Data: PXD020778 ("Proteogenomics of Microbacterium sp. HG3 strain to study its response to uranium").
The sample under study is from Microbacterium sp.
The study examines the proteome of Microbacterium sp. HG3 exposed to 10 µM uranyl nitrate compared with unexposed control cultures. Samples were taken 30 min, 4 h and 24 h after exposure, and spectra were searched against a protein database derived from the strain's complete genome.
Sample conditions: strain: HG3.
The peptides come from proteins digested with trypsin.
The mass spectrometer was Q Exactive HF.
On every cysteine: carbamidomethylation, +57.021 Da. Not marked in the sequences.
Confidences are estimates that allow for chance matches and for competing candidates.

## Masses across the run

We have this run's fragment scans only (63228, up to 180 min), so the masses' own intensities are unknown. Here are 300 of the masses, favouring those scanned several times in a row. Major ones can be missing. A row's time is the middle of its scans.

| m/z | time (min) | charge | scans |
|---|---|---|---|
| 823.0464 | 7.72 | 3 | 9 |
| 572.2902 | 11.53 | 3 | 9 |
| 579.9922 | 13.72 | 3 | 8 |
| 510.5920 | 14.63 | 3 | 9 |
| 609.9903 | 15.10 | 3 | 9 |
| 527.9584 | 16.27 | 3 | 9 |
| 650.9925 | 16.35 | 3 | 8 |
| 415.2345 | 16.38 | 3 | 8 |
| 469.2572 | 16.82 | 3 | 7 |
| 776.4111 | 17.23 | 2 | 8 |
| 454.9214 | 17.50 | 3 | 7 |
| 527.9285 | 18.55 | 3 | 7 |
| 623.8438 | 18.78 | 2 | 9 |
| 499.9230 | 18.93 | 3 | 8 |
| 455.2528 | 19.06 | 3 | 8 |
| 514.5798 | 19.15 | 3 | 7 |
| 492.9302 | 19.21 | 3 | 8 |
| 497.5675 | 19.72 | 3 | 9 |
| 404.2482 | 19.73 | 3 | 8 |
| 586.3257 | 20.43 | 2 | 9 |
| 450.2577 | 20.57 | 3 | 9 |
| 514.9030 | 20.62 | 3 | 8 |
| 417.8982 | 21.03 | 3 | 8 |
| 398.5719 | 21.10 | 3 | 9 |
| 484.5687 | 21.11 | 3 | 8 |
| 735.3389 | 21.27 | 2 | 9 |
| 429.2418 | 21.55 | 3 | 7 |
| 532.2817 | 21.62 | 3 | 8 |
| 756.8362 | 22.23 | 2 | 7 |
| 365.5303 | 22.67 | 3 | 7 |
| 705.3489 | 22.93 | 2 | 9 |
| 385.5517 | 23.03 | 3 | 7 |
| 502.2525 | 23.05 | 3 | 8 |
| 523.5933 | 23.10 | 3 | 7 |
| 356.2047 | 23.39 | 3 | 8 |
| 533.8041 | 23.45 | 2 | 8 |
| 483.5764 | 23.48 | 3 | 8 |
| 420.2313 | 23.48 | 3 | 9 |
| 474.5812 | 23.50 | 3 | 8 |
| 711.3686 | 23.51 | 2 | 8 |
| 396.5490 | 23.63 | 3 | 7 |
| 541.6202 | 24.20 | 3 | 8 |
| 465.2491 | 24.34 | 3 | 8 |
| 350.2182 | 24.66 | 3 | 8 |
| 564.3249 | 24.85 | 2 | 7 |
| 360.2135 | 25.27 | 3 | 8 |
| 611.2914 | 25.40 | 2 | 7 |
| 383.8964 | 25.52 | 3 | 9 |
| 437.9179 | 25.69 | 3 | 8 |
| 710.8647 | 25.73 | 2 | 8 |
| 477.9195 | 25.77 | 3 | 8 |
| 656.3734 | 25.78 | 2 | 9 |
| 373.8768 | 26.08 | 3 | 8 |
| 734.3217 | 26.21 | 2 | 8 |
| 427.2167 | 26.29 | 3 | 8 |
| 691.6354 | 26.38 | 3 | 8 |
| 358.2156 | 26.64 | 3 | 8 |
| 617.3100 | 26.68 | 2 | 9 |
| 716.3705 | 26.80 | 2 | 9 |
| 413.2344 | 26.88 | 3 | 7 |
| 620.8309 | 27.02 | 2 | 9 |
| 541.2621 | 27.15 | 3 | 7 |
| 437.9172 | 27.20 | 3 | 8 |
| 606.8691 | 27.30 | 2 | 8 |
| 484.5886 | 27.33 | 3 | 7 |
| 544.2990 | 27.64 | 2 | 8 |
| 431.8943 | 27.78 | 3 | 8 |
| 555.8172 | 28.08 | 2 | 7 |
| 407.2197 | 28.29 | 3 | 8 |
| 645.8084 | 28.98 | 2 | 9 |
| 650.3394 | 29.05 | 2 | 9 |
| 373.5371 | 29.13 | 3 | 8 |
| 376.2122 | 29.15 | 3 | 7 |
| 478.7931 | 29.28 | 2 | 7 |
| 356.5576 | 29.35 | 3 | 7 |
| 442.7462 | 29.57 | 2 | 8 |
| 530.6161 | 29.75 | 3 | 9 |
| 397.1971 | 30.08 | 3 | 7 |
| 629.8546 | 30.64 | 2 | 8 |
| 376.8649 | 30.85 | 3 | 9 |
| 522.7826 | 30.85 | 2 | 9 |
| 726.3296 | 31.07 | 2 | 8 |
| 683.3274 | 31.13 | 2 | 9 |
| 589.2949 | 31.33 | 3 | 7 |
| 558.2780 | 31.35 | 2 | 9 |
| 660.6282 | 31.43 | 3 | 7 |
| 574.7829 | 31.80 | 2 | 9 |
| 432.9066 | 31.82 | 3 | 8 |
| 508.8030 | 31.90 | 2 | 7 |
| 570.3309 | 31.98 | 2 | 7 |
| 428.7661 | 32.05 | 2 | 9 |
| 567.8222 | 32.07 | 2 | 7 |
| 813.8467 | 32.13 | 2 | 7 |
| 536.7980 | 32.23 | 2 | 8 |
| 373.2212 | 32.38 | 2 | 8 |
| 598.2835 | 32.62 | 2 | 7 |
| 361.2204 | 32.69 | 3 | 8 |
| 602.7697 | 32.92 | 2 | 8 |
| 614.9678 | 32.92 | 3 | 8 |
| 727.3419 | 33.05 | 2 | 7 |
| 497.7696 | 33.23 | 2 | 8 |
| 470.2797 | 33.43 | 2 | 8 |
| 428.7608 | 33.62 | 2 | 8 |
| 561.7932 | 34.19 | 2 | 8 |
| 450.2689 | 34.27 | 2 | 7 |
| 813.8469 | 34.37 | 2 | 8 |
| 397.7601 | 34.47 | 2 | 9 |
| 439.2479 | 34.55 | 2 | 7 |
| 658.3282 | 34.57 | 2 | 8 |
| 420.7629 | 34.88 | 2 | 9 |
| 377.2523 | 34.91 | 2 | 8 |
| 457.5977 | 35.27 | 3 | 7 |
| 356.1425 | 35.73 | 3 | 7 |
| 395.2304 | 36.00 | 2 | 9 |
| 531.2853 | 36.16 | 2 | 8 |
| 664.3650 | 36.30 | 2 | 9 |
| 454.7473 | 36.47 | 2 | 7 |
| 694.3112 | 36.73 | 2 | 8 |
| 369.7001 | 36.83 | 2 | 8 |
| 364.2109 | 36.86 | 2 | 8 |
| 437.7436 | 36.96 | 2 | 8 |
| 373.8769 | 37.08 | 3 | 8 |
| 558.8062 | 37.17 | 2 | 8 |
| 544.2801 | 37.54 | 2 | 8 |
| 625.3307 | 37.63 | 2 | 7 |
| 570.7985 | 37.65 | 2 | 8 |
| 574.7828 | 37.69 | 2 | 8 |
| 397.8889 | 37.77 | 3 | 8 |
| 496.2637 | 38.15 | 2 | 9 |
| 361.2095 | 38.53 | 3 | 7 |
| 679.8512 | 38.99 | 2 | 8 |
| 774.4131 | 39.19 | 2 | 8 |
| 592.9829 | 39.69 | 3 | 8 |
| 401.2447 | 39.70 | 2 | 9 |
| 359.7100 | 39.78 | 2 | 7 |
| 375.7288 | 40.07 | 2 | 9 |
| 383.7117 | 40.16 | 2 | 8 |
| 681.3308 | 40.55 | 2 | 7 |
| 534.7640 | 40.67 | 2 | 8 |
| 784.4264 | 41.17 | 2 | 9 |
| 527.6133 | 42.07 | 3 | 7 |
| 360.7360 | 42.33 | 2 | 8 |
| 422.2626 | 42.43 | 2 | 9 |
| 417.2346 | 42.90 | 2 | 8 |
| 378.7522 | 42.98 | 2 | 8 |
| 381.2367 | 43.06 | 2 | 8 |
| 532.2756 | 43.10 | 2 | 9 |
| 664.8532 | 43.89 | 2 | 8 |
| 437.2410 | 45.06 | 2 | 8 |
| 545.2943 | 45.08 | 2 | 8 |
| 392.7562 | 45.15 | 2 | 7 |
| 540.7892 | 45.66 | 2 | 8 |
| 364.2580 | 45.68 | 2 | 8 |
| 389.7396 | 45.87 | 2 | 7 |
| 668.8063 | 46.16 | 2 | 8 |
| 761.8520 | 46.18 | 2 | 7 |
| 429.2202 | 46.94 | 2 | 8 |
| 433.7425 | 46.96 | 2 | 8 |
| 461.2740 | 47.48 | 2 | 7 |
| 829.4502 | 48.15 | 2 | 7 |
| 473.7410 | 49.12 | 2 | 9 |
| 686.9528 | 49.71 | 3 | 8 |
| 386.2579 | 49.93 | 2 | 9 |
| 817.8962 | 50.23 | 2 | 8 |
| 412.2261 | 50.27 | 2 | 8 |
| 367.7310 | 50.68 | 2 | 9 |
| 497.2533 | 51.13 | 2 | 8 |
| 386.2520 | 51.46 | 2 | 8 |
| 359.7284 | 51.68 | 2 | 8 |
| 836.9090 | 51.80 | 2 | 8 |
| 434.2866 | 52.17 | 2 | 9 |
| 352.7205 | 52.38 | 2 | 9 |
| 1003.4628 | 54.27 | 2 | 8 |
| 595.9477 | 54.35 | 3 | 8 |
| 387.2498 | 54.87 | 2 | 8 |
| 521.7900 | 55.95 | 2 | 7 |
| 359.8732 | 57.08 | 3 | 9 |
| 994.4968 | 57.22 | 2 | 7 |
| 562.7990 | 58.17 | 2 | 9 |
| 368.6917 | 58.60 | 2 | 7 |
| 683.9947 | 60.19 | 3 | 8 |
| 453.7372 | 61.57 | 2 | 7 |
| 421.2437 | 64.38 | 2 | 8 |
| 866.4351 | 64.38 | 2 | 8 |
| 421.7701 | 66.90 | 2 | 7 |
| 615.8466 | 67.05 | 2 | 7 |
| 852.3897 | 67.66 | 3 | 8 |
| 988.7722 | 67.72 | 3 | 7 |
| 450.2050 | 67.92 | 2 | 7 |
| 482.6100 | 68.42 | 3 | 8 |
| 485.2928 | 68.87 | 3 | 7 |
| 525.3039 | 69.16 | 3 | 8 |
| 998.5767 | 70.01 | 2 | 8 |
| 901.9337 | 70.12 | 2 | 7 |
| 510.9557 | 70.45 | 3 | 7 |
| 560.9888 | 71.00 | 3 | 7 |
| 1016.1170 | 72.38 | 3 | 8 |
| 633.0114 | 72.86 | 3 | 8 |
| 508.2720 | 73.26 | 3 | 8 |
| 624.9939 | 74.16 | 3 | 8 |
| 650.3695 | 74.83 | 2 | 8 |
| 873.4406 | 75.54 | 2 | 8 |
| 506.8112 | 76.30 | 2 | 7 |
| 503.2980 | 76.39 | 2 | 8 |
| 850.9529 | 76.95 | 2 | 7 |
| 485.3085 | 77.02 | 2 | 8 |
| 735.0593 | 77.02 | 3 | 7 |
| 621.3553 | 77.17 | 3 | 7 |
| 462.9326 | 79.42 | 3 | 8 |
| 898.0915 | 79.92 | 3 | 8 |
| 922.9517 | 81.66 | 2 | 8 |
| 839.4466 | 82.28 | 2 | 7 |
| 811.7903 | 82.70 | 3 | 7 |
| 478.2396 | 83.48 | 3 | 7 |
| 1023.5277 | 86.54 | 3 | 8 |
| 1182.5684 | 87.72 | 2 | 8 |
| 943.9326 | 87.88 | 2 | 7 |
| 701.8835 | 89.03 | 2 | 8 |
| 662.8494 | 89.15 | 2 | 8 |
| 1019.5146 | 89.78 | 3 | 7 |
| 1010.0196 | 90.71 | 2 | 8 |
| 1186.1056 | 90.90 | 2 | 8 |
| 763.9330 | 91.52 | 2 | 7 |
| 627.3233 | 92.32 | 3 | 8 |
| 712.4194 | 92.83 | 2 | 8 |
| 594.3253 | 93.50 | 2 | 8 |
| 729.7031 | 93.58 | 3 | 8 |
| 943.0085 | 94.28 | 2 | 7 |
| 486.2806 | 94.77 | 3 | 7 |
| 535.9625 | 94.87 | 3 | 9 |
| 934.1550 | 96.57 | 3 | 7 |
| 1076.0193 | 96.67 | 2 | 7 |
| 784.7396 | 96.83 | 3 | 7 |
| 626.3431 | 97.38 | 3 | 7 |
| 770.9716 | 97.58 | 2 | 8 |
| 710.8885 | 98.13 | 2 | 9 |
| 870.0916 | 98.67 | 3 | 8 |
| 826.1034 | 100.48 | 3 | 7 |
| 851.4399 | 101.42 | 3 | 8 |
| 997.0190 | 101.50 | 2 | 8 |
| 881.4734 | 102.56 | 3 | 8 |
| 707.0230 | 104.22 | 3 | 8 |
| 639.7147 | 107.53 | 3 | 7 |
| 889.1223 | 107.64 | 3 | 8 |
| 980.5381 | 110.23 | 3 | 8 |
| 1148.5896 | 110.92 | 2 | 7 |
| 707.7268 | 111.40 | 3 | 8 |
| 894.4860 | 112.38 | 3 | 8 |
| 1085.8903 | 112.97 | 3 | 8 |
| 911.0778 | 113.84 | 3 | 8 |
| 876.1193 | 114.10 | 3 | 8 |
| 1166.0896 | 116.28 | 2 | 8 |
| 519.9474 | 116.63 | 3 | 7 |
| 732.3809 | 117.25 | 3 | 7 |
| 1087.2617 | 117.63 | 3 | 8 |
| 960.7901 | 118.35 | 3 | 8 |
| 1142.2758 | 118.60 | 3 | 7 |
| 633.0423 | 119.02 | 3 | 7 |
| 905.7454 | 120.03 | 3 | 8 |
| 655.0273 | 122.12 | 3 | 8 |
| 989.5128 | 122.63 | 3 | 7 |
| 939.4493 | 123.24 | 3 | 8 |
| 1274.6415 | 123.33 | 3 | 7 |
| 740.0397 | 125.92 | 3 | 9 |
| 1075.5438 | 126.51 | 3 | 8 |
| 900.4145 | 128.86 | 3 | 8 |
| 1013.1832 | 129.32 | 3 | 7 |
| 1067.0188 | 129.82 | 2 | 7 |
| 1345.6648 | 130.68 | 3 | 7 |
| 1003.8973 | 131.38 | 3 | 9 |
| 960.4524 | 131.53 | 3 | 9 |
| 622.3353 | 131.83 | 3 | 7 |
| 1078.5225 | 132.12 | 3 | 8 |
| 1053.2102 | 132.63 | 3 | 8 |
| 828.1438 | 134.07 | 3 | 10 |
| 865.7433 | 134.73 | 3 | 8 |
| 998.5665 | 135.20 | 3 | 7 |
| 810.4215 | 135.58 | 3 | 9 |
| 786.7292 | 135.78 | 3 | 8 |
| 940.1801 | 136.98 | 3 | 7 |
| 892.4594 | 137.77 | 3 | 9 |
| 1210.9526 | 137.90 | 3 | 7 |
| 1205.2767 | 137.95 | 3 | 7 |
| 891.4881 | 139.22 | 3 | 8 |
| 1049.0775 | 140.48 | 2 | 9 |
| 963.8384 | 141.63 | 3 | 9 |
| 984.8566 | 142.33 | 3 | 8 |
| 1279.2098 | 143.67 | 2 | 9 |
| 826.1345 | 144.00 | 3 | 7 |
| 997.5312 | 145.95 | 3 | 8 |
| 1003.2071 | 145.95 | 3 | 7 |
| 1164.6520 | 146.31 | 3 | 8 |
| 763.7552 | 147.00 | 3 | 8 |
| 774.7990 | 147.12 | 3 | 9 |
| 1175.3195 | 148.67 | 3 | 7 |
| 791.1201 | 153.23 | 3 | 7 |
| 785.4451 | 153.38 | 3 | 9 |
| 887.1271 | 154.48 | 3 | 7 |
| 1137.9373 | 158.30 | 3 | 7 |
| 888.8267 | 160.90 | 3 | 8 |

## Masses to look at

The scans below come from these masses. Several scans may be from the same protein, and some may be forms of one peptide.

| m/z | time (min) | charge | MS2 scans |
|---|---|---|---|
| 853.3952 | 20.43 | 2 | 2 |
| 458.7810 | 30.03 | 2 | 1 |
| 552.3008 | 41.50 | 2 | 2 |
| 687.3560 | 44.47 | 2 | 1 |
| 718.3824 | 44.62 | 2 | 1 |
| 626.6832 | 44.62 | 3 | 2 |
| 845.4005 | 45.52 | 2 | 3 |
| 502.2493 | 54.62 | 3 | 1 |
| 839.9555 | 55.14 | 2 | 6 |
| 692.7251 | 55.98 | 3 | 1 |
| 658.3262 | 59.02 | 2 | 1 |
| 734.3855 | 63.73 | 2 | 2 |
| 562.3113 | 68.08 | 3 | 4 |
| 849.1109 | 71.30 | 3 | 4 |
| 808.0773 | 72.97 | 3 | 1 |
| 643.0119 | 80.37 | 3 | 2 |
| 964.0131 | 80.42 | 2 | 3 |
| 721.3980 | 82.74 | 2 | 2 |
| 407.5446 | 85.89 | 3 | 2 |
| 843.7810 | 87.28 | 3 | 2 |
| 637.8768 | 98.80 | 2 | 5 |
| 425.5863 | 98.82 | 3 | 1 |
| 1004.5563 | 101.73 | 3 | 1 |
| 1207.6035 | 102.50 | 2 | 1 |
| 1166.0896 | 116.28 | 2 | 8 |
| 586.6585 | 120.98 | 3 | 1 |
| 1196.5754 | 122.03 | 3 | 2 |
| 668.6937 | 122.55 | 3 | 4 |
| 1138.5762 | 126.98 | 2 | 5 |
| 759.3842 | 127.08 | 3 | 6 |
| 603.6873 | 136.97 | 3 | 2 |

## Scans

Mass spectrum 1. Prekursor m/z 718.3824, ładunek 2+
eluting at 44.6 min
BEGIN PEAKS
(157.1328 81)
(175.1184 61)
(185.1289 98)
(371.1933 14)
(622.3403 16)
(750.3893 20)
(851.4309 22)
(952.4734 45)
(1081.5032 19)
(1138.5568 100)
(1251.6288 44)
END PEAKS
Ions assigned: 175.12: y1 +R | 622.34: y5 | 750.39: y6 +Q | 851.43: y7 +T | 952.47: y8 +T | 1138.56: y10 +GE | 1251.63: y11 +L | 185.13: b2 +IA | 157.13: a2 | 371.19: internal ALGE
Matches: {"IALGETTQQTAFR": "99%"}

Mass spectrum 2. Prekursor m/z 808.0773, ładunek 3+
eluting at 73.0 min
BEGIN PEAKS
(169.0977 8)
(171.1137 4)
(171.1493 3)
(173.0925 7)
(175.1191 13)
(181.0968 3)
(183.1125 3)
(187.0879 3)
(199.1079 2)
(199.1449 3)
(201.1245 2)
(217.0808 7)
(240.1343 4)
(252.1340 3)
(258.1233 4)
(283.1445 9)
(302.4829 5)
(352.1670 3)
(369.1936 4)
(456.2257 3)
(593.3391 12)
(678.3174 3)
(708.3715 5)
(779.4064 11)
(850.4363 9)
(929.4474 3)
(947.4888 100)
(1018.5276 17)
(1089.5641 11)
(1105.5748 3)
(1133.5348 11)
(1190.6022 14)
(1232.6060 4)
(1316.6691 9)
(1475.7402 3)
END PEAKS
Ions assigned: 175.12: y1 +R | 593.34: y5 | 708.37: y6 +D | 779.41: y7 +A | 850.44: y8 +A | 947.49: y9 +P | 1018.53: y10 +A | 1089.56: y11 +A | 1190.60: y12 +T | 678.32: b7 | 1133.53: b11 | 1232.61: b12 +V | 1475.74: b15 +TAA | 929.45: b10-H2O | 169.10: internal AP | 171.11: internal AV | 173.09: internal TA | 181.10: internal PT-H2O | 183.11: internal VT-H2O | 199.11: internal PT | 201.12: internal VT | 240.13: internal AAP | 258.12: internal AW | 456.23: internal PTAW
Matches: {"GVEHGPTPTAWVTAAPAADFTAVR": "90%"}

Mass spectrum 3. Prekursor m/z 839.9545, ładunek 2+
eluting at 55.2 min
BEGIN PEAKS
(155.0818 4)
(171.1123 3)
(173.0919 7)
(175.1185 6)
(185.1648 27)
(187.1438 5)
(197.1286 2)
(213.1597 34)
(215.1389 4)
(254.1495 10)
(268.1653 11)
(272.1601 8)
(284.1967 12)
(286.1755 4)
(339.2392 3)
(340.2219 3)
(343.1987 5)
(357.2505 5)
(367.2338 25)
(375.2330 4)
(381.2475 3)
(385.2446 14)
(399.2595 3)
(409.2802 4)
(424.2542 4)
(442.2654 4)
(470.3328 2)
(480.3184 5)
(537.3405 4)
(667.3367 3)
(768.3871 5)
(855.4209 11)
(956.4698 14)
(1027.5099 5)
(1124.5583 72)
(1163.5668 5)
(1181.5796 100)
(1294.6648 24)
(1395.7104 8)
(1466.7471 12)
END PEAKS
Ions assigned: 175.12: y1 +R | 375.23: y3 +TV | 667.34: y5 +YE | 768.39: y6 +T | 855.42: y7 +S | 956.47: y8 +T | 1027.51: y9 +A | 1124.56: y10 +P | 1181.58: y11 +G | 1294.66: y12 +L | 1395.71: y13 +T | 1466.75: y14 +A | 213.16: b2 +IV | 284.20: b3 +A | 385.24: b4 +T | 1163.57: y11-H2O | 367.23: b4-H2O | 480.32: b5-H2O | 537.34: b6-H2O | 185.16: a2 | 357.25: a4 | 155.08: internal GP | 171.11: internal VA | 173.09: internal AT | 187.14: internal TL-CO | 197.13: internal TL-H2O | 215.14: internal TL | 254.15: internal VAT-H2O | 268.17: internal LGP | 272.16: internal VAT | 286.18: internal ATL | 343.20: internal ATLG
Matches: {"IVATLGPATSTYETVR": "99%"}

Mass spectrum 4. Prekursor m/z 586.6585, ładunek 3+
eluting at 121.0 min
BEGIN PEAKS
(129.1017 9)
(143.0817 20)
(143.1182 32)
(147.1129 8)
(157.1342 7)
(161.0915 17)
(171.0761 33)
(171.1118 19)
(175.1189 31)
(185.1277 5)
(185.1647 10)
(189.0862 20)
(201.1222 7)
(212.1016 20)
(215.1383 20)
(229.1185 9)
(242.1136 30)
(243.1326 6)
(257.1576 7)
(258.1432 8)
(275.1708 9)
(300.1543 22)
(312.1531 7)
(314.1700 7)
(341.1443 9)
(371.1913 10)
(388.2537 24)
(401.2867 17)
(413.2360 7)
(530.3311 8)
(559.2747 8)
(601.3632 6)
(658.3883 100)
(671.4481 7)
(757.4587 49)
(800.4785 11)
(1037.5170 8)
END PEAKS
Ions assigned: 175.12: y1 +R | 401.29: y3 +IL | 530.33: y4 +E | 601.36: y5 +A | 658.39: y6 +G | 757.46: y7 +V | 189.09: b2 +ST | 559.27: b6 | 257.16: y4-NH3(2+) | 171.08: b2-H2O | 242.11: b3-H2O | 161.09: a2 | 157.13: internal AI-CO | 185.13: internal AI | 201.12: internal ID-CO | 215.14: internal TL | 229.12: internal ID | 243.13: internal EI | 300.15: internal AID | 314.17: internal AEI | 371.19: internal AIDA | 413.24: internal IDAI
Matches: {"STAIDAIDTLVGAEILR": "99%"}

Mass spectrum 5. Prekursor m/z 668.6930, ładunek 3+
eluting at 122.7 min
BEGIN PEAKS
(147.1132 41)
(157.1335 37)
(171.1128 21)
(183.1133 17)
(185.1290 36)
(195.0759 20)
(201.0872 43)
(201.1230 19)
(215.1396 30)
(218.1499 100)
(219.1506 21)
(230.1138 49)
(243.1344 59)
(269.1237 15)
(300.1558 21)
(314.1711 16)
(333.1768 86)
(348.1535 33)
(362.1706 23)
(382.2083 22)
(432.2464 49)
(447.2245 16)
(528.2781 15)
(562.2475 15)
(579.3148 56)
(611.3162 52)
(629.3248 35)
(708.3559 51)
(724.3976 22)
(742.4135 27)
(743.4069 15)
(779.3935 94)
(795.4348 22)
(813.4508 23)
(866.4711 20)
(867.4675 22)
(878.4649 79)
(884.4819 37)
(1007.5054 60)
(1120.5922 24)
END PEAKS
Ions assigned: 147.11: y1 +K | 218.15: y2 +A | 333.18: y3 +D | 432.25: y4 +V | 579.31: y5 +F | 708.36: y6 +E | 779.39: y7 +A | 878.46: y8 +V | 1007.51: y9 +E | 1120.59: y10 +L | 230.11: b2 +TQ | 528.28: b6 | 629.32: b7 +T | 742.41: b8 +L | 813.45: b9 +A | 884.48: b10 +A | 201.12: y2-NH3 | 269.12: b3-H2O | 611.32: b7-H2O | 724.40: b8-H2O | 866.47: b10-H2O | 157.13: internal AI-CO | 171.11: internal VA | 185.13: internal AI | 201.09: internal AE | 215.14: internal IT | 243.13: internal LE | 300.16: internal EVA | 314.17: internal ALE | 348.15: internal AEF | 362.17: internal FVD | 447.22: internal VAEF | 219.15: y2 M+1 | 867.47: b10-H2O M+1
Matches: {"TQGGAITLAALEVAEFVDAK": "99%"}

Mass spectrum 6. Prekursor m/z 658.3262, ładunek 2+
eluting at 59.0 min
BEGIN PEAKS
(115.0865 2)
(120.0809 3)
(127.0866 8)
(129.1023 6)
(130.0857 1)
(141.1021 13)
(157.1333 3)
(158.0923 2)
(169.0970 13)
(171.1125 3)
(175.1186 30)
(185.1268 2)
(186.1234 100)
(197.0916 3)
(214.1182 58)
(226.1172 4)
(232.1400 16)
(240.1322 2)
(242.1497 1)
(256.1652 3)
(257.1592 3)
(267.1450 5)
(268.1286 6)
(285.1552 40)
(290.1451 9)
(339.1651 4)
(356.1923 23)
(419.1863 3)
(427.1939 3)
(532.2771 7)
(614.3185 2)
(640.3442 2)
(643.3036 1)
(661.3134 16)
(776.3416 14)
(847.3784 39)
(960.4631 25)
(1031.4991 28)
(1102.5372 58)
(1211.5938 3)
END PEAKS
Ions assigned: 175.12: y1 +R | 290.15: y2 +D | 419.19: y3 +E | 532.28: y4 +I | 661.31: y5 +E | 776.34: y6 +D | 847.38: y7 +A | 960.46: y8 +I | 1031.50: y9 +A | 1102.54: y10 +A | 214.12: b2 +NV | 285.16: b3 +A | 356.19: b4 +A | 158.09: y1-NH3 | 643.30: y5-H2O | 197.09: b2-NH3 | 267.15: b3-H2O | 268.13: b3-NH3 | 339.17: b4-NH3 | 186.12: a2 | 257.16: a3 | 157.13: internal AI-CO | 171.11: internal VA | 185.13: internal AI | 242.15: internal VAA | 256.17: internal AAI
Matches: {"NVAAIADEIEDR": "99%"}

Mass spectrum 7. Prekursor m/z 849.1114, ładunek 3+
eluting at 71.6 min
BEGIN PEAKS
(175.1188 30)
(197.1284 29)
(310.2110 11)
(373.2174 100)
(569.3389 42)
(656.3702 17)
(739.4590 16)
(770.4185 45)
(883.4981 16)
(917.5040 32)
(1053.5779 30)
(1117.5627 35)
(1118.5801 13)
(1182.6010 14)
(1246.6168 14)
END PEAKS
Ions assigned: 175.12: y1 +R | 373.22: y3 +PT | 569.34: y5 +PV | 656.37: y6 +S | 770.42: y7 +N | 883.50: y8 +I | 1117.56: y10 +SM(+15.99) | 1246.62: y11 +E | 739.46: b7 | 197.13: internal PV | 310.21: internal PVI
Matches: {"MAKPVIVATQM(+15.99)LESM(+15.99)INSPVPTR": "80%", "M(+15.99)AKPVIVATQMLESM(+15.99)INSPVPTR": "10%"}
The doubt is over which residue is modified.

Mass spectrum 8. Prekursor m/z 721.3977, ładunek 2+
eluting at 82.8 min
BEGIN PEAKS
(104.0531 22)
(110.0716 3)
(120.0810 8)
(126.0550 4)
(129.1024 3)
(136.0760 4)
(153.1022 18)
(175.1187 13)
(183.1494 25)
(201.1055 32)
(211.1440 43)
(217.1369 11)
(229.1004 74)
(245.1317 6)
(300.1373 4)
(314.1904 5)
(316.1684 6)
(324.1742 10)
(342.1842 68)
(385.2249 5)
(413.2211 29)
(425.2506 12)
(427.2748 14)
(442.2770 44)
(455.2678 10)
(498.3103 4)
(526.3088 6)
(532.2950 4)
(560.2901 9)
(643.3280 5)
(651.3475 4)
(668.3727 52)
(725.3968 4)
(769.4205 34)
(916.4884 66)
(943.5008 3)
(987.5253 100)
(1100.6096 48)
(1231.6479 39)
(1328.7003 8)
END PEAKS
Ions assigned: 175.12: y1 +R | 442.28: y4 +PGI | 668.37: y6 +PE | 769.42: y7 +T | 916.49: y8 +F | 987.53: y9 +A | 1100.61: y10 +I | 1231.65: y11 +M | 1328.70: y12 +P | 211.14: b2 +IP | 342.18: b3 +M | 455.27: b4 +I | 526.31: b5 +A | 425.25: y4-NH3 | 651.35: y6-NH3 | 324.17: b3-H2O | 183.15: a2 | 314.19: a3 | 427.27: a4 | 498.31: a5 | 201.11: internal PM-CO | 217.14: internal MI-CO | 229.10: internal PM | 245.13: internal MI | 316.17: internal MIA | 413.22: internal PMIA | 560.29: internal PMIAF | 104.05: immonium M | 120.08: immonium F
Matches: {"IPMIAFTPEPGIR": "75%", "IPMLAFTPEPGIR": "25%"}
Mass alone cannot separate the I and L versions.

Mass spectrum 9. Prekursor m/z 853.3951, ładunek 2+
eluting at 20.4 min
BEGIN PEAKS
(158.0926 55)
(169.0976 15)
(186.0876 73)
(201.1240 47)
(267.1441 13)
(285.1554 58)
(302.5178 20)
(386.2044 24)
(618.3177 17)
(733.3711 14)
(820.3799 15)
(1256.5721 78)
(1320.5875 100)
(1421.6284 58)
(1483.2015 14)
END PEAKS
Ions assigned: 618.32: y6 | 820.38: y8 +SD | 1320.59: y13 | 1421.63: y14 +T | 186.09: b2 +NA | 285.16: b3 +V | 386.20: b4 +T | 267.14: b3-H2O | 158.09: a2 | 169.10: internal PA | 201.12: internal VT
Matches: {"NAVTPANAM(+15.99)SDVAESGR": "90%"}

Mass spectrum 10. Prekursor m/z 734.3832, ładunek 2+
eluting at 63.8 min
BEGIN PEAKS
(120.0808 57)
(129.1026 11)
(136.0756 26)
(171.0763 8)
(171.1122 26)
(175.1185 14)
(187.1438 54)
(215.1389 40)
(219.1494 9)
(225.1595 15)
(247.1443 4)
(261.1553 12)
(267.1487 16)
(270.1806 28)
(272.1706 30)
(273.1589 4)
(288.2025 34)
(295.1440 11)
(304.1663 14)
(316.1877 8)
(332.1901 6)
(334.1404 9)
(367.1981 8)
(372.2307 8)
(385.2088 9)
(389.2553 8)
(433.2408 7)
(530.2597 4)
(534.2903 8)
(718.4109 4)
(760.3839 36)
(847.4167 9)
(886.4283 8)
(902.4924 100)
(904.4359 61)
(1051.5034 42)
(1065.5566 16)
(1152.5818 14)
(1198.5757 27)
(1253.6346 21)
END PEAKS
Ions assigned: 261.16: y3 +GGK | 332.19: y4 +A | 433.24: y5 +T | 534.29: y6 +T | 760.38: y8 +PE | 847.42: y9 +S | 904.44: y10 +G | 1051.50: y11 +F | 1198.58: y12 +F | 171.11: b2 +IG | 270.18: b3 +V | 129.10: y1-H2O | 886.43: y10-H2O | 304.17: internal GVF | 120.08: immonium F
Matches: {"IGVFFGSPETTAGGK": "90%"}
Likely also present: TLTSYPSLTTDLR, charge 2, m/z 734.39; its peaks: 175.12: y1 | 215.14: b2 | 288.20: y2 | 316.19: b3 | 718.41: y6 | 902.49: y8 | 1065.56: y9 | 1152.58: y10 | 1253.63: y11

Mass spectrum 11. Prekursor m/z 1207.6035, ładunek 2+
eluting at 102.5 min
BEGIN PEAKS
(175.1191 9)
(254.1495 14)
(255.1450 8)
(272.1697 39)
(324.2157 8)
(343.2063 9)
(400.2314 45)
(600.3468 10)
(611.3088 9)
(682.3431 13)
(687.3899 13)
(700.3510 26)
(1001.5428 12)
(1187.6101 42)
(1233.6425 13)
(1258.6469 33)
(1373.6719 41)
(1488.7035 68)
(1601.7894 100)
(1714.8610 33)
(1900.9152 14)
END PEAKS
Ions assigned: 175.12: y1 +R | 272.17: y2 +P | 343.21: y3 +A | 400.23: y4 +G | 600.35: y6 +SI | 687.39: y7 +S | 1001.54: y10 +NSL | 1187.61: y12 +GE | 1258.65: y13 +A | 1373.67: y14 +D | 1488.70: y15 +D | 1601.79: y16 +L | 1714.86: y17 +I | 1900.92: y19 +DA | 700.35: b7 | 255.15: y2-NH3 | 254.15: b3-H2O | 611.31: b6-H2O | 682.34: b7-H2O
Matches: {"GTILEDAILDDAGENSLSSIGAPR": "99%"}

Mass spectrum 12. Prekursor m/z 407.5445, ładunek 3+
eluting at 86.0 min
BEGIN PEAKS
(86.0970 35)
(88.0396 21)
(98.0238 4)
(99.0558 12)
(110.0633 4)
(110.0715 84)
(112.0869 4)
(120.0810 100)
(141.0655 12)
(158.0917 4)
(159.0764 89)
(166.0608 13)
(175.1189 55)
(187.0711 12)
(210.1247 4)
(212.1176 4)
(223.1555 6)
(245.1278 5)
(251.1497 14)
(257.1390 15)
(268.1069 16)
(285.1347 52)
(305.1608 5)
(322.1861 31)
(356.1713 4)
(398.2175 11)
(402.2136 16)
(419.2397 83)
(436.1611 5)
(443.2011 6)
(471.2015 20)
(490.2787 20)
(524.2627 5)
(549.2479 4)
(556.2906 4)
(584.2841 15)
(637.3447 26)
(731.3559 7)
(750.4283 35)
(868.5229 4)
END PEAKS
Ions assigned: 175.12: y1 +R | 322.19: y2 +F | 419.24: y3 +P | 210.12: y3(2+) | 490.28: y4 +A | 637.34: y5 +F | 750.43: y6 +L | 187.07: b2 +DA | 471.20: b4 +FH | 584.28: b5 +L | 731.36: b6 +F | 158.09: y1-NH3 | 305.16: y2-NH3 | 402.21: y3-NH3 | 88.04: a1 | 159.08: a2 | 443.20: a4 | 556.29: a5 | 223.16: internal HL-CO | 245.13: internal PF | 251.15: internal HL | 257.14: internal FH-CO | 285.13: internal FH | 356.17: internal AFH | 398.22: internal FHL | 86.10: immonium L/I | 110.07: immonium H | 112.09: immonium R-NH3 | 120.08: immonium F
Matches: {"DAFHLFAPFR": "99%"}

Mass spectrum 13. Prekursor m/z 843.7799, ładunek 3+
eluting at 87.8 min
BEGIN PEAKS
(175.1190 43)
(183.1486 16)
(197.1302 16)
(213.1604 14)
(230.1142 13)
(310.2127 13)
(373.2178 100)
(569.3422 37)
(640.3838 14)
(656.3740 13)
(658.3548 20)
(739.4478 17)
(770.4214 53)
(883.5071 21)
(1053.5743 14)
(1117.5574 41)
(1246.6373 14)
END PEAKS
Ions assigned: 175.12: y1 +R | 373.22: y3 +PT | 569.34: y5 +PV | 656.37: y6 +S | 770.42: y7 +N | 883.51: y8 +I | 1117.56: y10 +SM(+15.99) | 640.38: b6 | 739.45: b7 +V | 1053.57: y10-CH4SO | 197.13: internal PV | 213.16: internal VI | 230.11: internal TQ | 310.21: internal PVI
Matches: {"MAKPVIVATQMLESM(+15.99)INSPVPTR": "80%", "MAKPVIVATQM(+15.99)LESMINSPVPTR": "5%"}
The doubt is over which residue is modified.

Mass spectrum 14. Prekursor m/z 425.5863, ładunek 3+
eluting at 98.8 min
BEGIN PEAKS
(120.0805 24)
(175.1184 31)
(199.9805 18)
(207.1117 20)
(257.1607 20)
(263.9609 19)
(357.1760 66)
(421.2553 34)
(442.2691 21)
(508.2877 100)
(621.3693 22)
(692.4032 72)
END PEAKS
Ions assigned: 175.12: y1 +R | 421.26: y3 +FV | 508.29: y4 +S | 621.37: y5 +L | 692.40: y6 +A | 357.18: b4 | 257.16: y2-NH3 | 120.08: immonium F
Matches: {"IGADLIALSFVR": "99%"}

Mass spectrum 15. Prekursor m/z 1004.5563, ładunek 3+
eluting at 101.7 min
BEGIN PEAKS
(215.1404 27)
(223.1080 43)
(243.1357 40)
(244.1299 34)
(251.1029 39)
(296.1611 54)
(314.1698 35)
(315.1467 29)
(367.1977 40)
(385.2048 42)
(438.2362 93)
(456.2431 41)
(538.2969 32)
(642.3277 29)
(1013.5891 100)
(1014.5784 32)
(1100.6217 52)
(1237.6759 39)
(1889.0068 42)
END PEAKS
Ions assigned: 1013.59: y9 | 1100.62: y10 +S | 1237.68: y11 +H | 243.14: b2 +EL | 314.17: b3 +A | 385.20: b4 +A | 456.24: b5 +A | 642.33: b6 +W | 296.16: b3-H2O | 367.20: b4-H2O | 438.24: b5-H2O | 215.14: a2 | 315.15: internal WQ
Matches: {"ELAAAWQLGIAPGVGGGLIHSPTLM(+15.99)APLVR": "90%"}

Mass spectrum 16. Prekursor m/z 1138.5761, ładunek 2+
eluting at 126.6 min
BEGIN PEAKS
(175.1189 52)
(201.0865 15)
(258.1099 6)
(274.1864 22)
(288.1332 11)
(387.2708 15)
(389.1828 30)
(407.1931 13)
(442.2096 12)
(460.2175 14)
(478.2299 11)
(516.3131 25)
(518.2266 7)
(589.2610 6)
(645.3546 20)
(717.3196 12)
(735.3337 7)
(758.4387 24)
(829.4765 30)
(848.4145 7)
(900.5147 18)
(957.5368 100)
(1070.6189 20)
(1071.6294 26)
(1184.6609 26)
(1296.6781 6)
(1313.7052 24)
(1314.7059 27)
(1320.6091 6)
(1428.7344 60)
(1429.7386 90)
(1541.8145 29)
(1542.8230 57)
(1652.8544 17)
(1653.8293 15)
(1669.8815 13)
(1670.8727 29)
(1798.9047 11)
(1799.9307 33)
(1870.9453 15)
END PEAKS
Ions assigned: 175.12: y1 +R | 274.19: y2 +V | 387.27: y3 +I | 516.31: y4 +E | 645.35: y5 +E | 758.44: y6 +L | 829.48: y7 +A | 900.51: y8 +A | 957.54: y9 +G | 1070.62: y10 +I | 1184.66: y11 +N | 1313.71: y12 +E | 1428.73: y13 +D | 1541.81: y14 +L | 1669.88: y15 +Q | 1798.90: y16 +E | 407.19: b4 | 478.23: b5 +A | 735.33: b7 +EQ | 848.41: b8 +L | 1296.68: y12-NH3 | 1652.85: y15-NH3 | 288.13: b3-H2O | 389.18: b4-H2O | 460.22: b5-H2O | 589.26: b6-H2O | 717.32: b7-H2O | 201.09: internal AE | 258.11: internal EQ | 1071.63: y10 M+1 | 1314.71: y12 M+1 | 1429.74: y13 M+1
Matches: {"ASFTAEQLDENIGAALEEIVR": "99%"}

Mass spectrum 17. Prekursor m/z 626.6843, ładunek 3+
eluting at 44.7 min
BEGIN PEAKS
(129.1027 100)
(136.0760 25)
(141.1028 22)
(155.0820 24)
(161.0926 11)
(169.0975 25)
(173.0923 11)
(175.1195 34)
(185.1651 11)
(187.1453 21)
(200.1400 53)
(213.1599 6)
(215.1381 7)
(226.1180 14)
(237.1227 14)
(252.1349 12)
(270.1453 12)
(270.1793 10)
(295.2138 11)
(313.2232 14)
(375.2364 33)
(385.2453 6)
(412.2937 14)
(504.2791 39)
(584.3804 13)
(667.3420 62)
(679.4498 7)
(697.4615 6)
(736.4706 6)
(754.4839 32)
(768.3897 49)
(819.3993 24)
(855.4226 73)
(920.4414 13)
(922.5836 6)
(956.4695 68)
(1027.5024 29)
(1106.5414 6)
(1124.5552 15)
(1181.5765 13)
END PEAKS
Relative to scan 3, the neutral mass is about 199.14 Da heavier. Shared peaks include scan 3's y3, y5, y6, y7, y8, y9, y10 and y11. Moved by the same mass: that scan's b2 to 412.29 (b4 here), b4 to 584.38 (b6 here).
Ions assigned: 175.12: y1 +R | 375.24: y3 +TV | 504.28: y4 +E | 667.34: y5 +Y | 768.39: y6 +T | 855.42: y7 +S | 956.47: y8 +T | 1027.50: y9 +A | 1124.56: y10 +P | 1181.58: y11 +G | 200.14: b2 +AK | 313.22: b3 +I | 412.29: b4 +V | 584.38: b6 +AT | 697.46: b7 +L | 754.48: b8 +G | 1106.54: y10-H2O | 295.21: b3-H2O | 679.45: b7-H2O | 736.47: b8-H2O | 141.10: internal PA-CO | 155.08: internal GP | 169.10: internal PA | 173.09: internal AT | 185.17: internal IV-CO | 187.15: internal TL-CO | 213.16: internal IV | 215.14: internal TL | 226.12: internal GPA | 252.13: internal PAT-H2O | 270.15: internal PAT | 385.25: internal IVAT | 136.08: immonium Y
Matches: {"AKIVATLGPATSTYETVR": "99%"}

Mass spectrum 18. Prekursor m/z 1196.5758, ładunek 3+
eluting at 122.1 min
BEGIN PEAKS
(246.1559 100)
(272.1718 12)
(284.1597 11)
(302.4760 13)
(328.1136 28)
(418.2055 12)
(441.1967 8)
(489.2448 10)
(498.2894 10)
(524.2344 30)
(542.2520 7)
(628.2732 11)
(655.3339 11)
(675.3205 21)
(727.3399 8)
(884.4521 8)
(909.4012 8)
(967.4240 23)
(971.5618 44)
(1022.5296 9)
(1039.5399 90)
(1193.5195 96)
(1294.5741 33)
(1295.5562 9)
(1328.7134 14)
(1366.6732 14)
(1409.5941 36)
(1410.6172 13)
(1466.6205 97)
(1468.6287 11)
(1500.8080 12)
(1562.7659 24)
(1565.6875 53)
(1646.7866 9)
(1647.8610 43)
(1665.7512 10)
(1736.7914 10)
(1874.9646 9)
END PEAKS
Ions assigned: -
Matches: none found

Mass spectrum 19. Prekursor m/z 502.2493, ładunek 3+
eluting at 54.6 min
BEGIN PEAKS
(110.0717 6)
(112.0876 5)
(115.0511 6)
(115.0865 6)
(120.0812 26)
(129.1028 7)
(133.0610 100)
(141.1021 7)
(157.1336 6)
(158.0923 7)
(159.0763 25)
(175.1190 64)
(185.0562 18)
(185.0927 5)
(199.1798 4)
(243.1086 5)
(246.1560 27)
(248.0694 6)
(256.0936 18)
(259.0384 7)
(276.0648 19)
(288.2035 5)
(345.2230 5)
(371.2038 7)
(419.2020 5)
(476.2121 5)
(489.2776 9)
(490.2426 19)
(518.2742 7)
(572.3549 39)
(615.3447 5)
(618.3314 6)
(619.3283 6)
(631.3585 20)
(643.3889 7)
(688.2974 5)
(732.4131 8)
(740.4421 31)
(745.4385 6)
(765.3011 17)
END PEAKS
Ions assigned: 175.12: y1 +R | 288.20: y2 +L | 572.35: y5 +GNL | 643.39: y6 +A | 740.44: y7 +P | 615.34: y11(2+) | 276.06: b2 +DC | 765.30: b6 | 158.09: y1-NH3 | 248.07: a2 | 243.11: internal AGN | 419.20: internal FRD | 490.24: internal AFRD | 112.09: immonium R-NH3 | 120.08: immonium F
Matches: {"DCAFRDPAGNLLR": "99%"}
Likely also present: RVDFLIAPDDDAR, charge 3, m/z 501.59; its peaks: 246.16: y2 | 371.20: b3 | 476.21: y4 | 518.27: b4 | 631.36: b5

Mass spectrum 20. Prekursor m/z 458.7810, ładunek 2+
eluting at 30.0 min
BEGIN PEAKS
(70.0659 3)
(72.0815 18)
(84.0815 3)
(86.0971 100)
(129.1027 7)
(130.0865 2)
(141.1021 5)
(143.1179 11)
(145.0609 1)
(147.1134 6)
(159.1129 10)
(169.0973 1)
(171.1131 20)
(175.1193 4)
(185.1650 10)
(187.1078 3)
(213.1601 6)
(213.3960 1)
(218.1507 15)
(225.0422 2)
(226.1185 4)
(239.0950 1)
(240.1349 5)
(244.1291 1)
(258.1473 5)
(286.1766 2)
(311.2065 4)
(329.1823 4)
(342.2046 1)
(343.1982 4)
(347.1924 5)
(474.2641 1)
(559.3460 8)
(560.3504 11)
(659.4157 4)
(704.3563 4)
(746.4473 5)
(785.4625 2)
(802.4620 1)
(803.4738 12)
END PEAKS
Ions assigned: 147.11: y1 +K | 218.15: y2 +A | 347.19: y3 +E | 559.35: y5 +VI | 802.46: y8 +GSV | 171.11: b2 +LG | 258.15: b3 +S | 129.10: y1-H2O | 130.09: y1-NH3 | 329.18: y3-H2O | 240.13: b3-H2O | 143.12: a2 | 145.06: internal GS | 159.11: internal SV-CO | 169.10: internal SV-H2O | 185.17: internal VI-CO | 187.11: internal SV | 213.16: internal VI | 226.12: internal GSV-H2O | 244.13: internal GSV | 286.18: internal SVV | 342.20: internal VIE | 343.20: internal GSVV | 72.08: immonium V | 84.08: immonium K-NH3 | 86.10: immonium L/I | 560.35: y5 M+1
Matches: {"LGSVVIEAK selected as M+1": "90%", "LGSLAKATR": "5%"}
More than one peptide fits the precursor and some of the fragments.

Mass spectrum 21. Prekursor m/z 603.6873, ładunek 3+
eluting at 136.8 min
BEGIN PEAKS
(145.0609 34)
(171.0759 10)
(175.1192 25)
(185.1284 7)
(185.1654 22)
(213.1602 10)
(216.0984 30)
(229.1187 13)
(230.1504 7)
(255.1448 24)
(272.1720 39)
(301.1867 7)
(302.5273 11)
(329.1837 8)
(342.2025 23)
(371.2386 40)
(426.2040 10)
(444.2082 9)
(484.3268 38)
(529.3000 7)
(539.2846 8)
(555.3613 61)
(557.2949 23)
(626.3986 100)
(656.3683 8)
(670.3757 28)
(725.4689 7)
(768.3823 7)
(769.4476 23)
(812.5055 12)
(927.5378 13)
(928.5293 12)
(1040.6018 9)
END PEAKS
Ions assigned: 175.12: y1 +R | 272.17: y2 +P | 371.24: y3 +V | 484.33: y4 +L | 555.36: y5 +A | 626.40: y6 +A | 725.47: y7 +V | 812.51: y8 +S | 927.54: y9 +D | 1040.60: y10 +I | 145.06: b2 +SG | 216.10: b3 +A | 329.18: b4 +I | 444.21: b5 +D | 557.29: b6 +L | 670.38: b7 +I | 769.45: b8 +V | 255.14: y2-NH3 | 426.20: b5-H2O | 539.28: b6-H2O | 301.19: a4 | 529.30: a6 | 185.13: internal AI | 185.17: internal IV-CO | 213.16: internal IV | 229.12: internal ID | 342.20: internal IDL
Matches: {"SGAIDLIVIDSVAALVPR": "99%"}

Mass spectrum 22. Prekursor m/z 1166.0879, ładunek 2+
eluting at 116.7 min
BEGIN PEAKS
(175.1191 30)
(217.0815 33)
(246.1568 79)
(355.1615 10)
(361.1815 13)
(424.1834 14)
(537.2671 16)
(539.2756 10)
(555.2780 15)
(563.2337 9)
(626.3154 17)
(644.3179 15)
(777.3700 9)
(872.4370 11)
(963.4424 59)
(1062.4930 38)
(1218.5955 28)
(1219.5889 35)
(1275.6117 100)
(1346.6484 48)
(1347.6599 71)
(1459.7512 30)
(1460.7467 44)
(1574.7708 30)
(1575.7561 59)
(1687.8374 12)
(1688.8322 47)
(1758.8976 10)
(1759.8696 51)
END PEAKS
Ions assigned: 175.12: y1 +R | 246.16: y2 +A | 361.18: y3 +D | 563.23: y5 +SD | 777.37: y7 +TL | 963.44: y9 +GE | 1062.49: y10 +V | 1218.60: y12 +GV | 1275.61: y13 +G | 1346.65: y14 +A | 1459.75: y15 +L | 1574.77: y16 +D | 1687.84: y17 +L | 1758.90: y18 +A | 217.08: b2 +SE | 644.32: b7 | 872.44: b9 +LD | 355.16: b4-H2O | 555.28: b6-H2O | 626.32: b7-H2O | 1219.59: y12 M+1 | 1347.66: y14 M+1 | 1460.75: y15 M+1
Matches: {"SEVGSLALDLAGGVVGETLSDDAR": "75%", "SEVGSLAIDLAGGVVGETLSDDAR": "25%"}
Mass alone cannot separate the I and L versions.

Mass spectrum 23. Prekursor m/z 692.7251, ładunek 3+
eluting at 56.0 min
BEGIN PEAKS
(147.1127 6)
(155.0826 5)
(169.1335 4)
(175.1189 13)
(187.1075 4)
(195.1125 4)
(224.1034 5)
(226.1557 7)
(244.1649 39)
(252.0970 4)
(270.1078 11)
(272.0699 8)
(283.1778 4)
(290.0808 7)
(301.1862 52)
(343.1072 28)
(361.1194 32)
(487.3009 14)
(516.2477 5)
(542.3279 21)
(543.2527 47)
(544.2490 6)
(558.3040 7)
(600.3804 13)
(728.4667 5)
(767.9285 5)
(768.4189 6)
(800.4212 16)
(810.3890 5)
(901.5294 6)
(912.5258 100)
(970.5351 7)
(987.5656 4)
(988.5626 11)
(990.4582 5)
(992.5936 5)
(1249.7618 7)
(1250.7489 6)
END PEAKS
Ions assigned: 147.11: y1 +K | 244.16: y2 +P | 301.19: y3 +G | 542.33: y5 +LQ | 1249.76: y12 | 543.25: b5 | 767.93: b15(2+) | 226.16: y2-H2O | 283.18: y3-H2O | 810.39: b8-NH3
Matches: {"RAAEDAGRPVAILVDLQGPK": "90%"}

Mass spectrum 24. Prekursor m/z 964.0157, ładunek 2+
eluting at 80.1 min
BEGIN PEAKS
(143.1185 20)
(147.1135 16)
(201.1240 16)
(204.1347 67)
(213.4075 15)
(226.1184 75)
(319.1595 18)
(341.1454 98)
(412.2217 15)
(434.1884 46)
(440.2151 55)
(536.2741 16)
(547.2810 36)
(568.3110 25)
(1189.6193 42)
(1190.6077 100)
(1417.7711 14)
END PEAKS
Ions assigned: 147.11: y1 +K | 204.13: y2 +G | 319.16: y3 +D | 434.19: y4 +D | 547.28: y5 +I | 1189.62: y11 | 143.12: a2 | 341.15: internal PQD | 440.22: internal PQDV | 568.31: internal PQDVK
Matches: {"GLPQDVKPGDFLLIDDGK": "90%"}

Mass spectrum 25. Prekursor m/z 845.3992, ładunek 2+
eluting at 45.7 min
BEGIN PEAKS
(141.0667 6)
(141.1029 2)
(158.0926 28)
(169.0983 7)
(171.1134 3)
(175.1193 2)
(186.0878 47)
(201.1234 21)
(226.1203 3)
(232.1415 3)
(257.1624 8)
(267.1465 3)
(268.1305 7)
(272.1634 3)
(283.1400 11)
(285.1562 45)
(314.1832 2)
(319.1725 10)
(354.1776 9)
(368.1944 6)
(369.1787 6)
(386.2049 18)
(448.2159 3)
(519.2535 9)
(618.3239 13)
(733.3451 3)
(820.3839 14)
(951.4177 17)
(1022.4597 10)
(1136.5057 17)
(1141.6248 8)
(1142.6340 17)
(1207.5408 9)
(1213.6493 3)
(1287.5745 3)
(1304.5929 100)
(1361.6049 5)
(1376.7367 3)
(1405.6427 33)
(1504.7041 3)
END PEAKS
Compared with scan 9, this peptide measures about 15.99 Da lighter. The peaks in common include that scan's b2, b3, b4, y6 and y8. Shifted by that mass: scan 9's y13 to 1304.59, y14 to 1405.64.
Ions assigned: 175.12: y1 +R | 232.14: y2 +G | 319.17: y3 +S | 448.22: y4 +E | 519.25: y5 +A | 618.32: y6 +V | 733.35: y7 +D | 820.38: y8 +S | 951.42: y9 +M | 1022.46: y10 +A | 1136.51: y11 +N | 1207.54: y12 +A | 1304.59: y13 +P | 1405.64: y14 +T | 1504.70: y15 +V | 186.09: b2 +NA | 285.16: b3 +V | 386.20: b4 +T | 1287.57: y13-NH3 | 267.15: b3-H2O | 268.13: b3-NH3 | 368.19: b4-H2O | 369.18: b4-NH3 | 158.09: a2 | 257.16: a3 | 141.10: internal PA-CO | 169.10: internal PA | 171.11: internal AV | 201.12: internal VT | 272.16: internal AVT | 283.14: internal PAN | 354.18: internal PANA
Matches: {"NAVTPANAMSDVAESGR": "99%"}

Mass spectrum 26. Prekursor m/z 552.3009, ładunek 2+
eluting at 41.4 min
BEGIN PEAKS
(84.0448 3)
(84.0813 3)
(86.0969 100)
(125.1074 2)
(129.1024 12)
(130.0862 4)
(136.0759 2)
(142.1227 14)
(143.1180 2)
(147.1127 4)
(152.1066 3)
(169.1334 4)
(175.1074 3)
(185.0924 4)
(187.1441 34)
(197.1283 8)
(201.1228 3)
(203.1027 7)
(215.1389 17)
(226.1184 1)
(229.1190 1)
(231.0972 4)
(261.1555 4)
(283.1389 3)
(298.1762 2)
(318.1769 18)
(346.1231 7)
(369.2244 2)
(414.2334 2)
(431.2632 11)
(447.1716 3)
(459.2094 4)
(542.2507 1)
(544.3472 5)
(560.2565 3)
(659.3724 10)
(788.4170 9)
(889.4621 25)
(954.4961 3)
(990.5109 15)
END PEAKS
Ions assigned: 147.11: y1 +K | 261.16: y2 +N | 318.18: y3 +G | 431.26: y4 +I | 544.35: y5 +I | 659.37: y6 +D | 788.42: y7 +E | 889.46: y8 +T | 990.51: y9 +T | 215.14: b2 +IT | 560.26: b5 +TED | 129.10: y1-H2O | 130.09: y1-NH3 | 414.23: y4-NH3 | 197.13: b2-H2O | 298.18: b3-H2O | 542.25: b5-H2O | 187.14: a2 | 175.11: internal TT-CO | 185.09: internal TT-H2O | 201.12: internal DI-CO | 203.10: internal TT | 229.12: internal DI | 231.10: internal TE | 346.12: internal TED | 447.17: internal TTED | 459.21: internal TEDI | 84.04: immonium E-H2O | 84.08: immonium K-NH3 | 86.10: immonium L/I
Matches: {"ITTEDIIGNK": "99%"}

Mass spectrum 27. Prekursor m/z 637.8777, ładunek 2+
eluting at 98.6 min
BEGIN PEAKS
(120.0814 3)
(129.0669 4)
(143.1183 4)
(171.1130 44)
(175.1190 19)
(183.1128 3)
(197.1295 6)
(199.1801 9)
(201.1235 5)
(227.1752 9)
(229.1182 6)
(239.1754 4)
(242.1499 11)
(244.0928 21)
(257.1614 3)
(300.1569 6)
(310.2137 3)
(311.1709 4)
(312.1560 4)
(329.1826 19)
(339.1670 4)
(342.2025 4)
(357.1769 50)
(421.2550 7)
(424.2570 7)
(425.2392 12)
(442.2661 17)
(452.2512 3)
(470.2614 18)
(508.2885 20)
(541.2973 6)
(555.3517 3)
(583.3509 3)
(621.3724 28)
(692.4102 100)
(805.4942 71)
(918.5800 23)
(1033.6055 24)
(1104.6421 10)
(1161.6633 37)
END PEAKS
Same neutral mass as scan 14, in a different charge state and at about the same time. Recurring here: that scan's b4, y1, y3, y4, y5 and y6.
Ions assigned: 175.12: y1 +R | 421.26: y3 +FV | 508.29: y4 +S | 621.37: y5 +L | 692.41: y6 +A | 805.49: y7 +I | 918.58: y8 +L | 1033.61: y9 +D | 1104.64: y10 +A | 1161.66: y11 +G | 171.11: b2 +IG | 242.15: b3 +A | 357.18: b4 +D | 470.26: b5 +L | 583.35: b6 +I | 257.16: y2-NH3 | 339.17: b4-H2O | 452.25: b5-H2O | 143.12: a2 | 329.18: a4 | 442.27: a5 | 555.35: a6 | 129.07: internal GA | 183.11: internal LS-H2O | 199.18: internal LI-CO | 201.12: internal LS | 227.18: internal LI | 229.12: internal DL | 244.09: internal GAD | 300.16: internal ADL | 342.20: internal DLI | 120.08: immonium F
Matches: {"IGADLIALSFVR": "99%"}

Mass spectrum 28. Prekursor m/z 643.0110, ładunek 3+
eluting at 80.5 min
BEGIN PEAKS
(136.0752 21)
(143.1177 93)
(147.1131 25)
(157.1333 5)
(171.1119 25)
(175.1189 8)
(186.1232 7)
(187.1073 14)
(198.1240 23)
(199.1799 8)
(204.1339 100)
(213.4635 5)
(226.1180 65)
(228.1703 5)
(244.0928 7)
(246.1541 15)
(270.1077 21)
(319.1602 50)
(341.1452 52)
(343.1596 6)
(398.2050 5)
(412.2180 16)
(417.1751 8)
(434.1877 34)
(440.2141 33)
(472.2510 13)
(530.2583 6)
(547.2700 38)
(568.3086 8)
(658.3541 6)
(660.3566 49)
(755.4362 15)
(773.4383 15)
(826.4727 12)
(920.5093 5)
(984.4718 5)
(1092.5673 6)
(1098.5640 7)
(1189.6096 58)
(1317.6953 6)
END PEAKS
The same neutral mass as scan 24, in a different charge state and at about the same time. Shared peaks include scan 24's y1, y2, y3, y4, y5 and y11.
Ions assigned: 147.11: y1 +K | 204.13: y2 +G | 319.16: y3 +D | 434.19: y4 +D | 547.27: y5 +I | 660.36: y6 +L | 773.44: y7 +L | 920.51: y8 +F | 1092.57: y10 +GD | 1189.61: y11 +P | 1317.70: y12 +K | 171.11: b2 +GL | 186.12: y2-H2O | 187.11: y2-NH3 | 755.44: y7-H2O | 143.12: a2 | 198.12: internal PQ-CO | 226.12: internal PQ | 228.17: internal VK | 244.09: internal QD | 270.11: internal PGD | 341.15: internal PQD | 343.16: internal QDV | 398.21: internal KPGD | 417.18: internal PGDF | 440.21: internal PQDV | 530.26: internal PGDFL | 568.31: internal PQDVK
Matches: {"GLPQDVKPGDFLLIDDGK": "99%"}

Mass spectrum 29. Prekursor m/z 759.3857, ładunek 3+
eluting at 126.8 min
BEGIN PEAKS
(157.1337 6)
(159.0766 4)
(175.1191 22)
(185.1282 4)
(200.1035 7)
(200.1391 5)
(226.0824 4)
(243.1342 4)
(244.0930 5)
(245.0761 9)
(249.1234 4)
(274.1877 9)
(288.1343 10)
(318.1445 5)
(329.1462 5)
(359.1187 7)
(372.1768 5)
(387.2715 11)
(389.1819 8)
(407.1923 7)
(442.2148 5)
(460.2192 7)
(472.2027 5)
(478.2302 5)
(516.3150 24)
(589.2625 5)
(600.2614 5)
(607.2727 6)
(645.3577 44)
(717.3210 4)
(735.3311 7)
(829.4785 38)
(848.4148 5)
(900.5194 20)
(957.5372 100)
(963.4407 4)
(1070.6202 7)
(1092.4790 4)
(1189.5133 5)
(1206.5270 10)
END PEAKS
The same neutral mass as scan 16, in a different charge state and at about the same time. The peaks in common include scan 16's y2, y3, y4, y5, y7, y8, y9 and y10.
Ions assigned: 175.12: y1 +R | 274.19: y2 +V | 387.27: y3 +I | 516.32: y4 +E | 645.36: y5 +E | 829.48: y7 +AL | 900.52: y8 +A | 957.54: y9 +G | 1070.62: y10 +I | 159.08: b2 +AS | 407.19: b4 +FT | 478.23: b5 +A | 607.27: b6 +E | 735.33: b7 +Q | 848.41: b8 +L | 963.44: b9 +D | 1092.48: b10 +E | 1206.53: b11 +N | 288.13: b3-H2O | 389.18: b4-H2O | 460.22: b5-H2O | 589.26: b6-H2O | 717.32: b7-H2O | 157.13: internal AL-CO | 185.13: internal AL | 200.10: internal GAA | 226.08: internal EN-H2O | 243.13: internal LE | 244.09: internal EN | 245.08: internal DE | 249.12: internal FT | 329.15: internal AEQ | 359.12: internal DEN | 372.18: internal LEE | 472.20: internal LDEN
Matches: {"ASFTAEQLDENIGAALEEIVR": "99%"}

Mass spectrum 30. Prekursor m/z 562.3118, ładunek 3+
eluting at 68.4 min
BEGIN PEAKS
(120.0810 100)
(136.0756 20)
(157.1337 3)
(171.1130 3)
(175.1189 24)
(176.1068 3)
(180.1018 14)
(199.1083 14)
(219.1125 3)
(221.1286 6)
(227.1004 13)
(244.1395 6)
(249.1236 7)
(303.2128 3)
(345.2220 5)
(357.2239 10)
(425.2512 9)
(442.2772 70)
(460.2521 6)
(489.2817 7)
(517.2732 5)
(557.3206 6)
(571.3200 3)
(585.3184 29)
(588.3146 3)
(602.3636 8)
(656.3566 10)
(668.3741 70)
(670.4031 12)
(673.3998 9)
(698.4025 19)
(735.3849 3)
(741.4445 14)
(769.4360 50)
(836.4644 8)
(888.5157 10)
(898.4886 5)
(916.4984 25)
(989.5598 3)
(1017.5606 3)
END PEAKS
Ions assigned: 175.12: y1 +R | 345.22: y3 +GI | 442.28: y4 +P | 571.32: y5 +E | 668.37: y6 +P | 244.14: b2 +SR | 357.22: b3 +I | 585.32: b5 +PM | 698.40: b6 +I | 769.44: b7 +A | 916.50: b8 +F | 1017.56: b9 +T | 425.25: y4-NH3 | 898.49: b8-H2O | 557.32: a5 | 670.40: a6 | 741.44: a7 | 888.52: a8 | 989.56: a9 | 171.11: internal GI | 199.11: internal TP | 219.11: internal AF | 221.13: internal FT-CO | 227.10: internal PE | 249.12: internal FT | 120.08: immonium F
Matches: {"SRIPMIAFTPEPGIR": "99%"}
Likely also present: LM(+15.99)TCDVLYALADRK, charge 3, m/z 562.29; its peaks: 303.21: y2 | 489.28: y4 | 602.36: y5 | 673.40: y6 | 836.46: y7

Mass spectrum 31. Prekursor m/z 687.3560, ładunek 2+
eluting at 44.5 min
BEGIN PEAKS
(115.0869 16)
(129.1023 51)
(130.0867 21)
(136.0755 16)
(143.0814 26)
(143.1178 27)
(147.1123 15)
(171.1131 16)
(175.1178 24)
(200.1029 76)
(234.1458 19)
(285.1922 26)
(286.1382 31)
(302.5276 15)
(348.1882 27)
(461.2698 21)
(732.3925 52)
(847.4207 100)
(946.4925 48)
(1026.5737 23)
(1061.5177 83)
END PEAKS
Ions assigned: 175.12: y1 +R | 732.39: y8 | 847.42: y9 +D | 946.49: y10 +V | 1061.52: y11 +D | 143.08: b2 +AA | 200.10: b3 +G | 115.09: a2 | 143.12: internal GL-CO | 171.11: internal GL | 286.14: internal GLD
Matches: {"AAGLDVDGTGISAAR": "99%"}

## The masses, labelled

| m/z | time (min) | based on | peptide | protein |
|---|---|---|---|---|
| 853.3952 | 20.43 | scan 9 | NAVTPANAM(+15.99)SDVAESGR | - |
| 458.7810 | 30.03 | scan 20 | LGSVVIEAK selected as M+1 | ettA |
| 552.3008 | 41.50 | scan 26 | ITTEDIIGNK | pyk |
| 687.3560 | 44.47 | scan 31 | AAGLDVDGTGISAAR | - |
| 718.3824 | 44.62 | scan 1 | IALGETTQQTAFR | - |
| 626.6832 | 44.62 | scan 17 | AKIVATLGPATSTYETVR | pyk |
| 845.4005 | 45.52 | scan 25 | NAVTPANAMSDVAESGR | - |
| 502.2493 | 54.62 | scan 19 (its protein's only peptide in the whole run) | DCAFRDPAGNLLR | Putative glyoxalase/bleomycin resistance protein (A0A4Y4B5N5) (rests on one peptide) |
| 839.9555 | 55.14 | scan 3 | IVATLGPATSTYETVR | pyk |
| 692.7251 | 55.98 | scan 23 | RAAEDAGRPVAILVDLQGPK | pyk |
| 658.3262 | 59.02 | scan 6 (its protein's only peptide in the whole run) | NVAAIADEIEDR | rsfS (rests on one peptide) |
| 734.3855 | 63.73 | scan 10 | IGVFFGSPETTAGGK | recA |
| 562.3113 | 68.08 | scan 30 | SRIPMIAFTPEPGIR | pyk |
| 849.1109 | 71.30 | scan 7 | MAKPVIVATQM(+15.99)LESM(+15.99)INSPVPTR (site uncertain) | pyk |
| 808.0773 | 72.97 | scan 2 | GVEHGPTPTAWVTAAPAADFTAVR | - |
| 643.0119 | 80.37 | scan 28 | GLPQDVKPGDFLLIDDGK | pyk |
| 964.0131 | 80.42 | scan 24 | GLPQDVKPGDFLLIDDGK | pyk |
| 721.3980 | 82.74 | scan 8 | IPMIAFTPEPGIR (I or L uncertain) | pyk |
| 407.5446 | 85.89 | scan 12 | DAFHLFAPFR | - |
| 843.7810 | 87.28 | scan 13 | MAKPVIVATQMLESM(+15.99)INSPVPTR (site uncertain) | pyk |
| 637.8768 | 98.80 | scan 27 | IGADLIALSFVR | pyk |
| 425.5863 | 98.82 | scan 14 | IGADLIALSFVR | pyk |
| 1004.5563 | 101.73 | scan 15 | ELAAAWQLGIAPGVGGGLIHSPTLM(+15.99)APLVR | - |
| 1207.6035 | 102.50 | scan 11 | GTILEDAILDDAGENSLSSIGAPR | - |
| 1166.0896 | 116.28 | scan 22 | SEVGSLALDLAGGVVGETLSDDAR (I or L uncertain) | - |
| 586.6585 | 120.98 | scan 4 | STAIDAIDTLVGAEILR | - |
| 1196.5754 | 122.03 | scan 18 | unknown | - |
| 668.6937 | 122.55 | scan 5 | TQGGAITLAALEVAEFVDAK | pyk |
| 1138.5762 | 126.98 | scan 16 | ASFTAEQLDENIGAALEEIVR | - |
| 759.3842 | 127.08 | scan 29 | ASFTAEQLDENIGAALEEIVR | - |
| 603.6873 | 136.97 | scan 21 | SGAIDLIVIDSVAALVPR | recA |

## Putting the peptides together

- Scans 3, 5, 7, 8, 13, 14, 17, 23, 24, 26, 27, 28 and 30: 10 peptides of Pyruvate kinase (pyk, A0AAD4A091, Microbacterium maritypicum). These scans cover residues 4-21, 52-71, 92-101, 110-127, 182-193, 267-289, 349-368 and 388-402 of its 482 residues.
- Scans 10 and 21: 2 peptides of Recombinase RecA (recA, A0ACD4B200, Microbacterium maritypicum). These scans cover residues 136-153 and 200-214 of its 349 residues.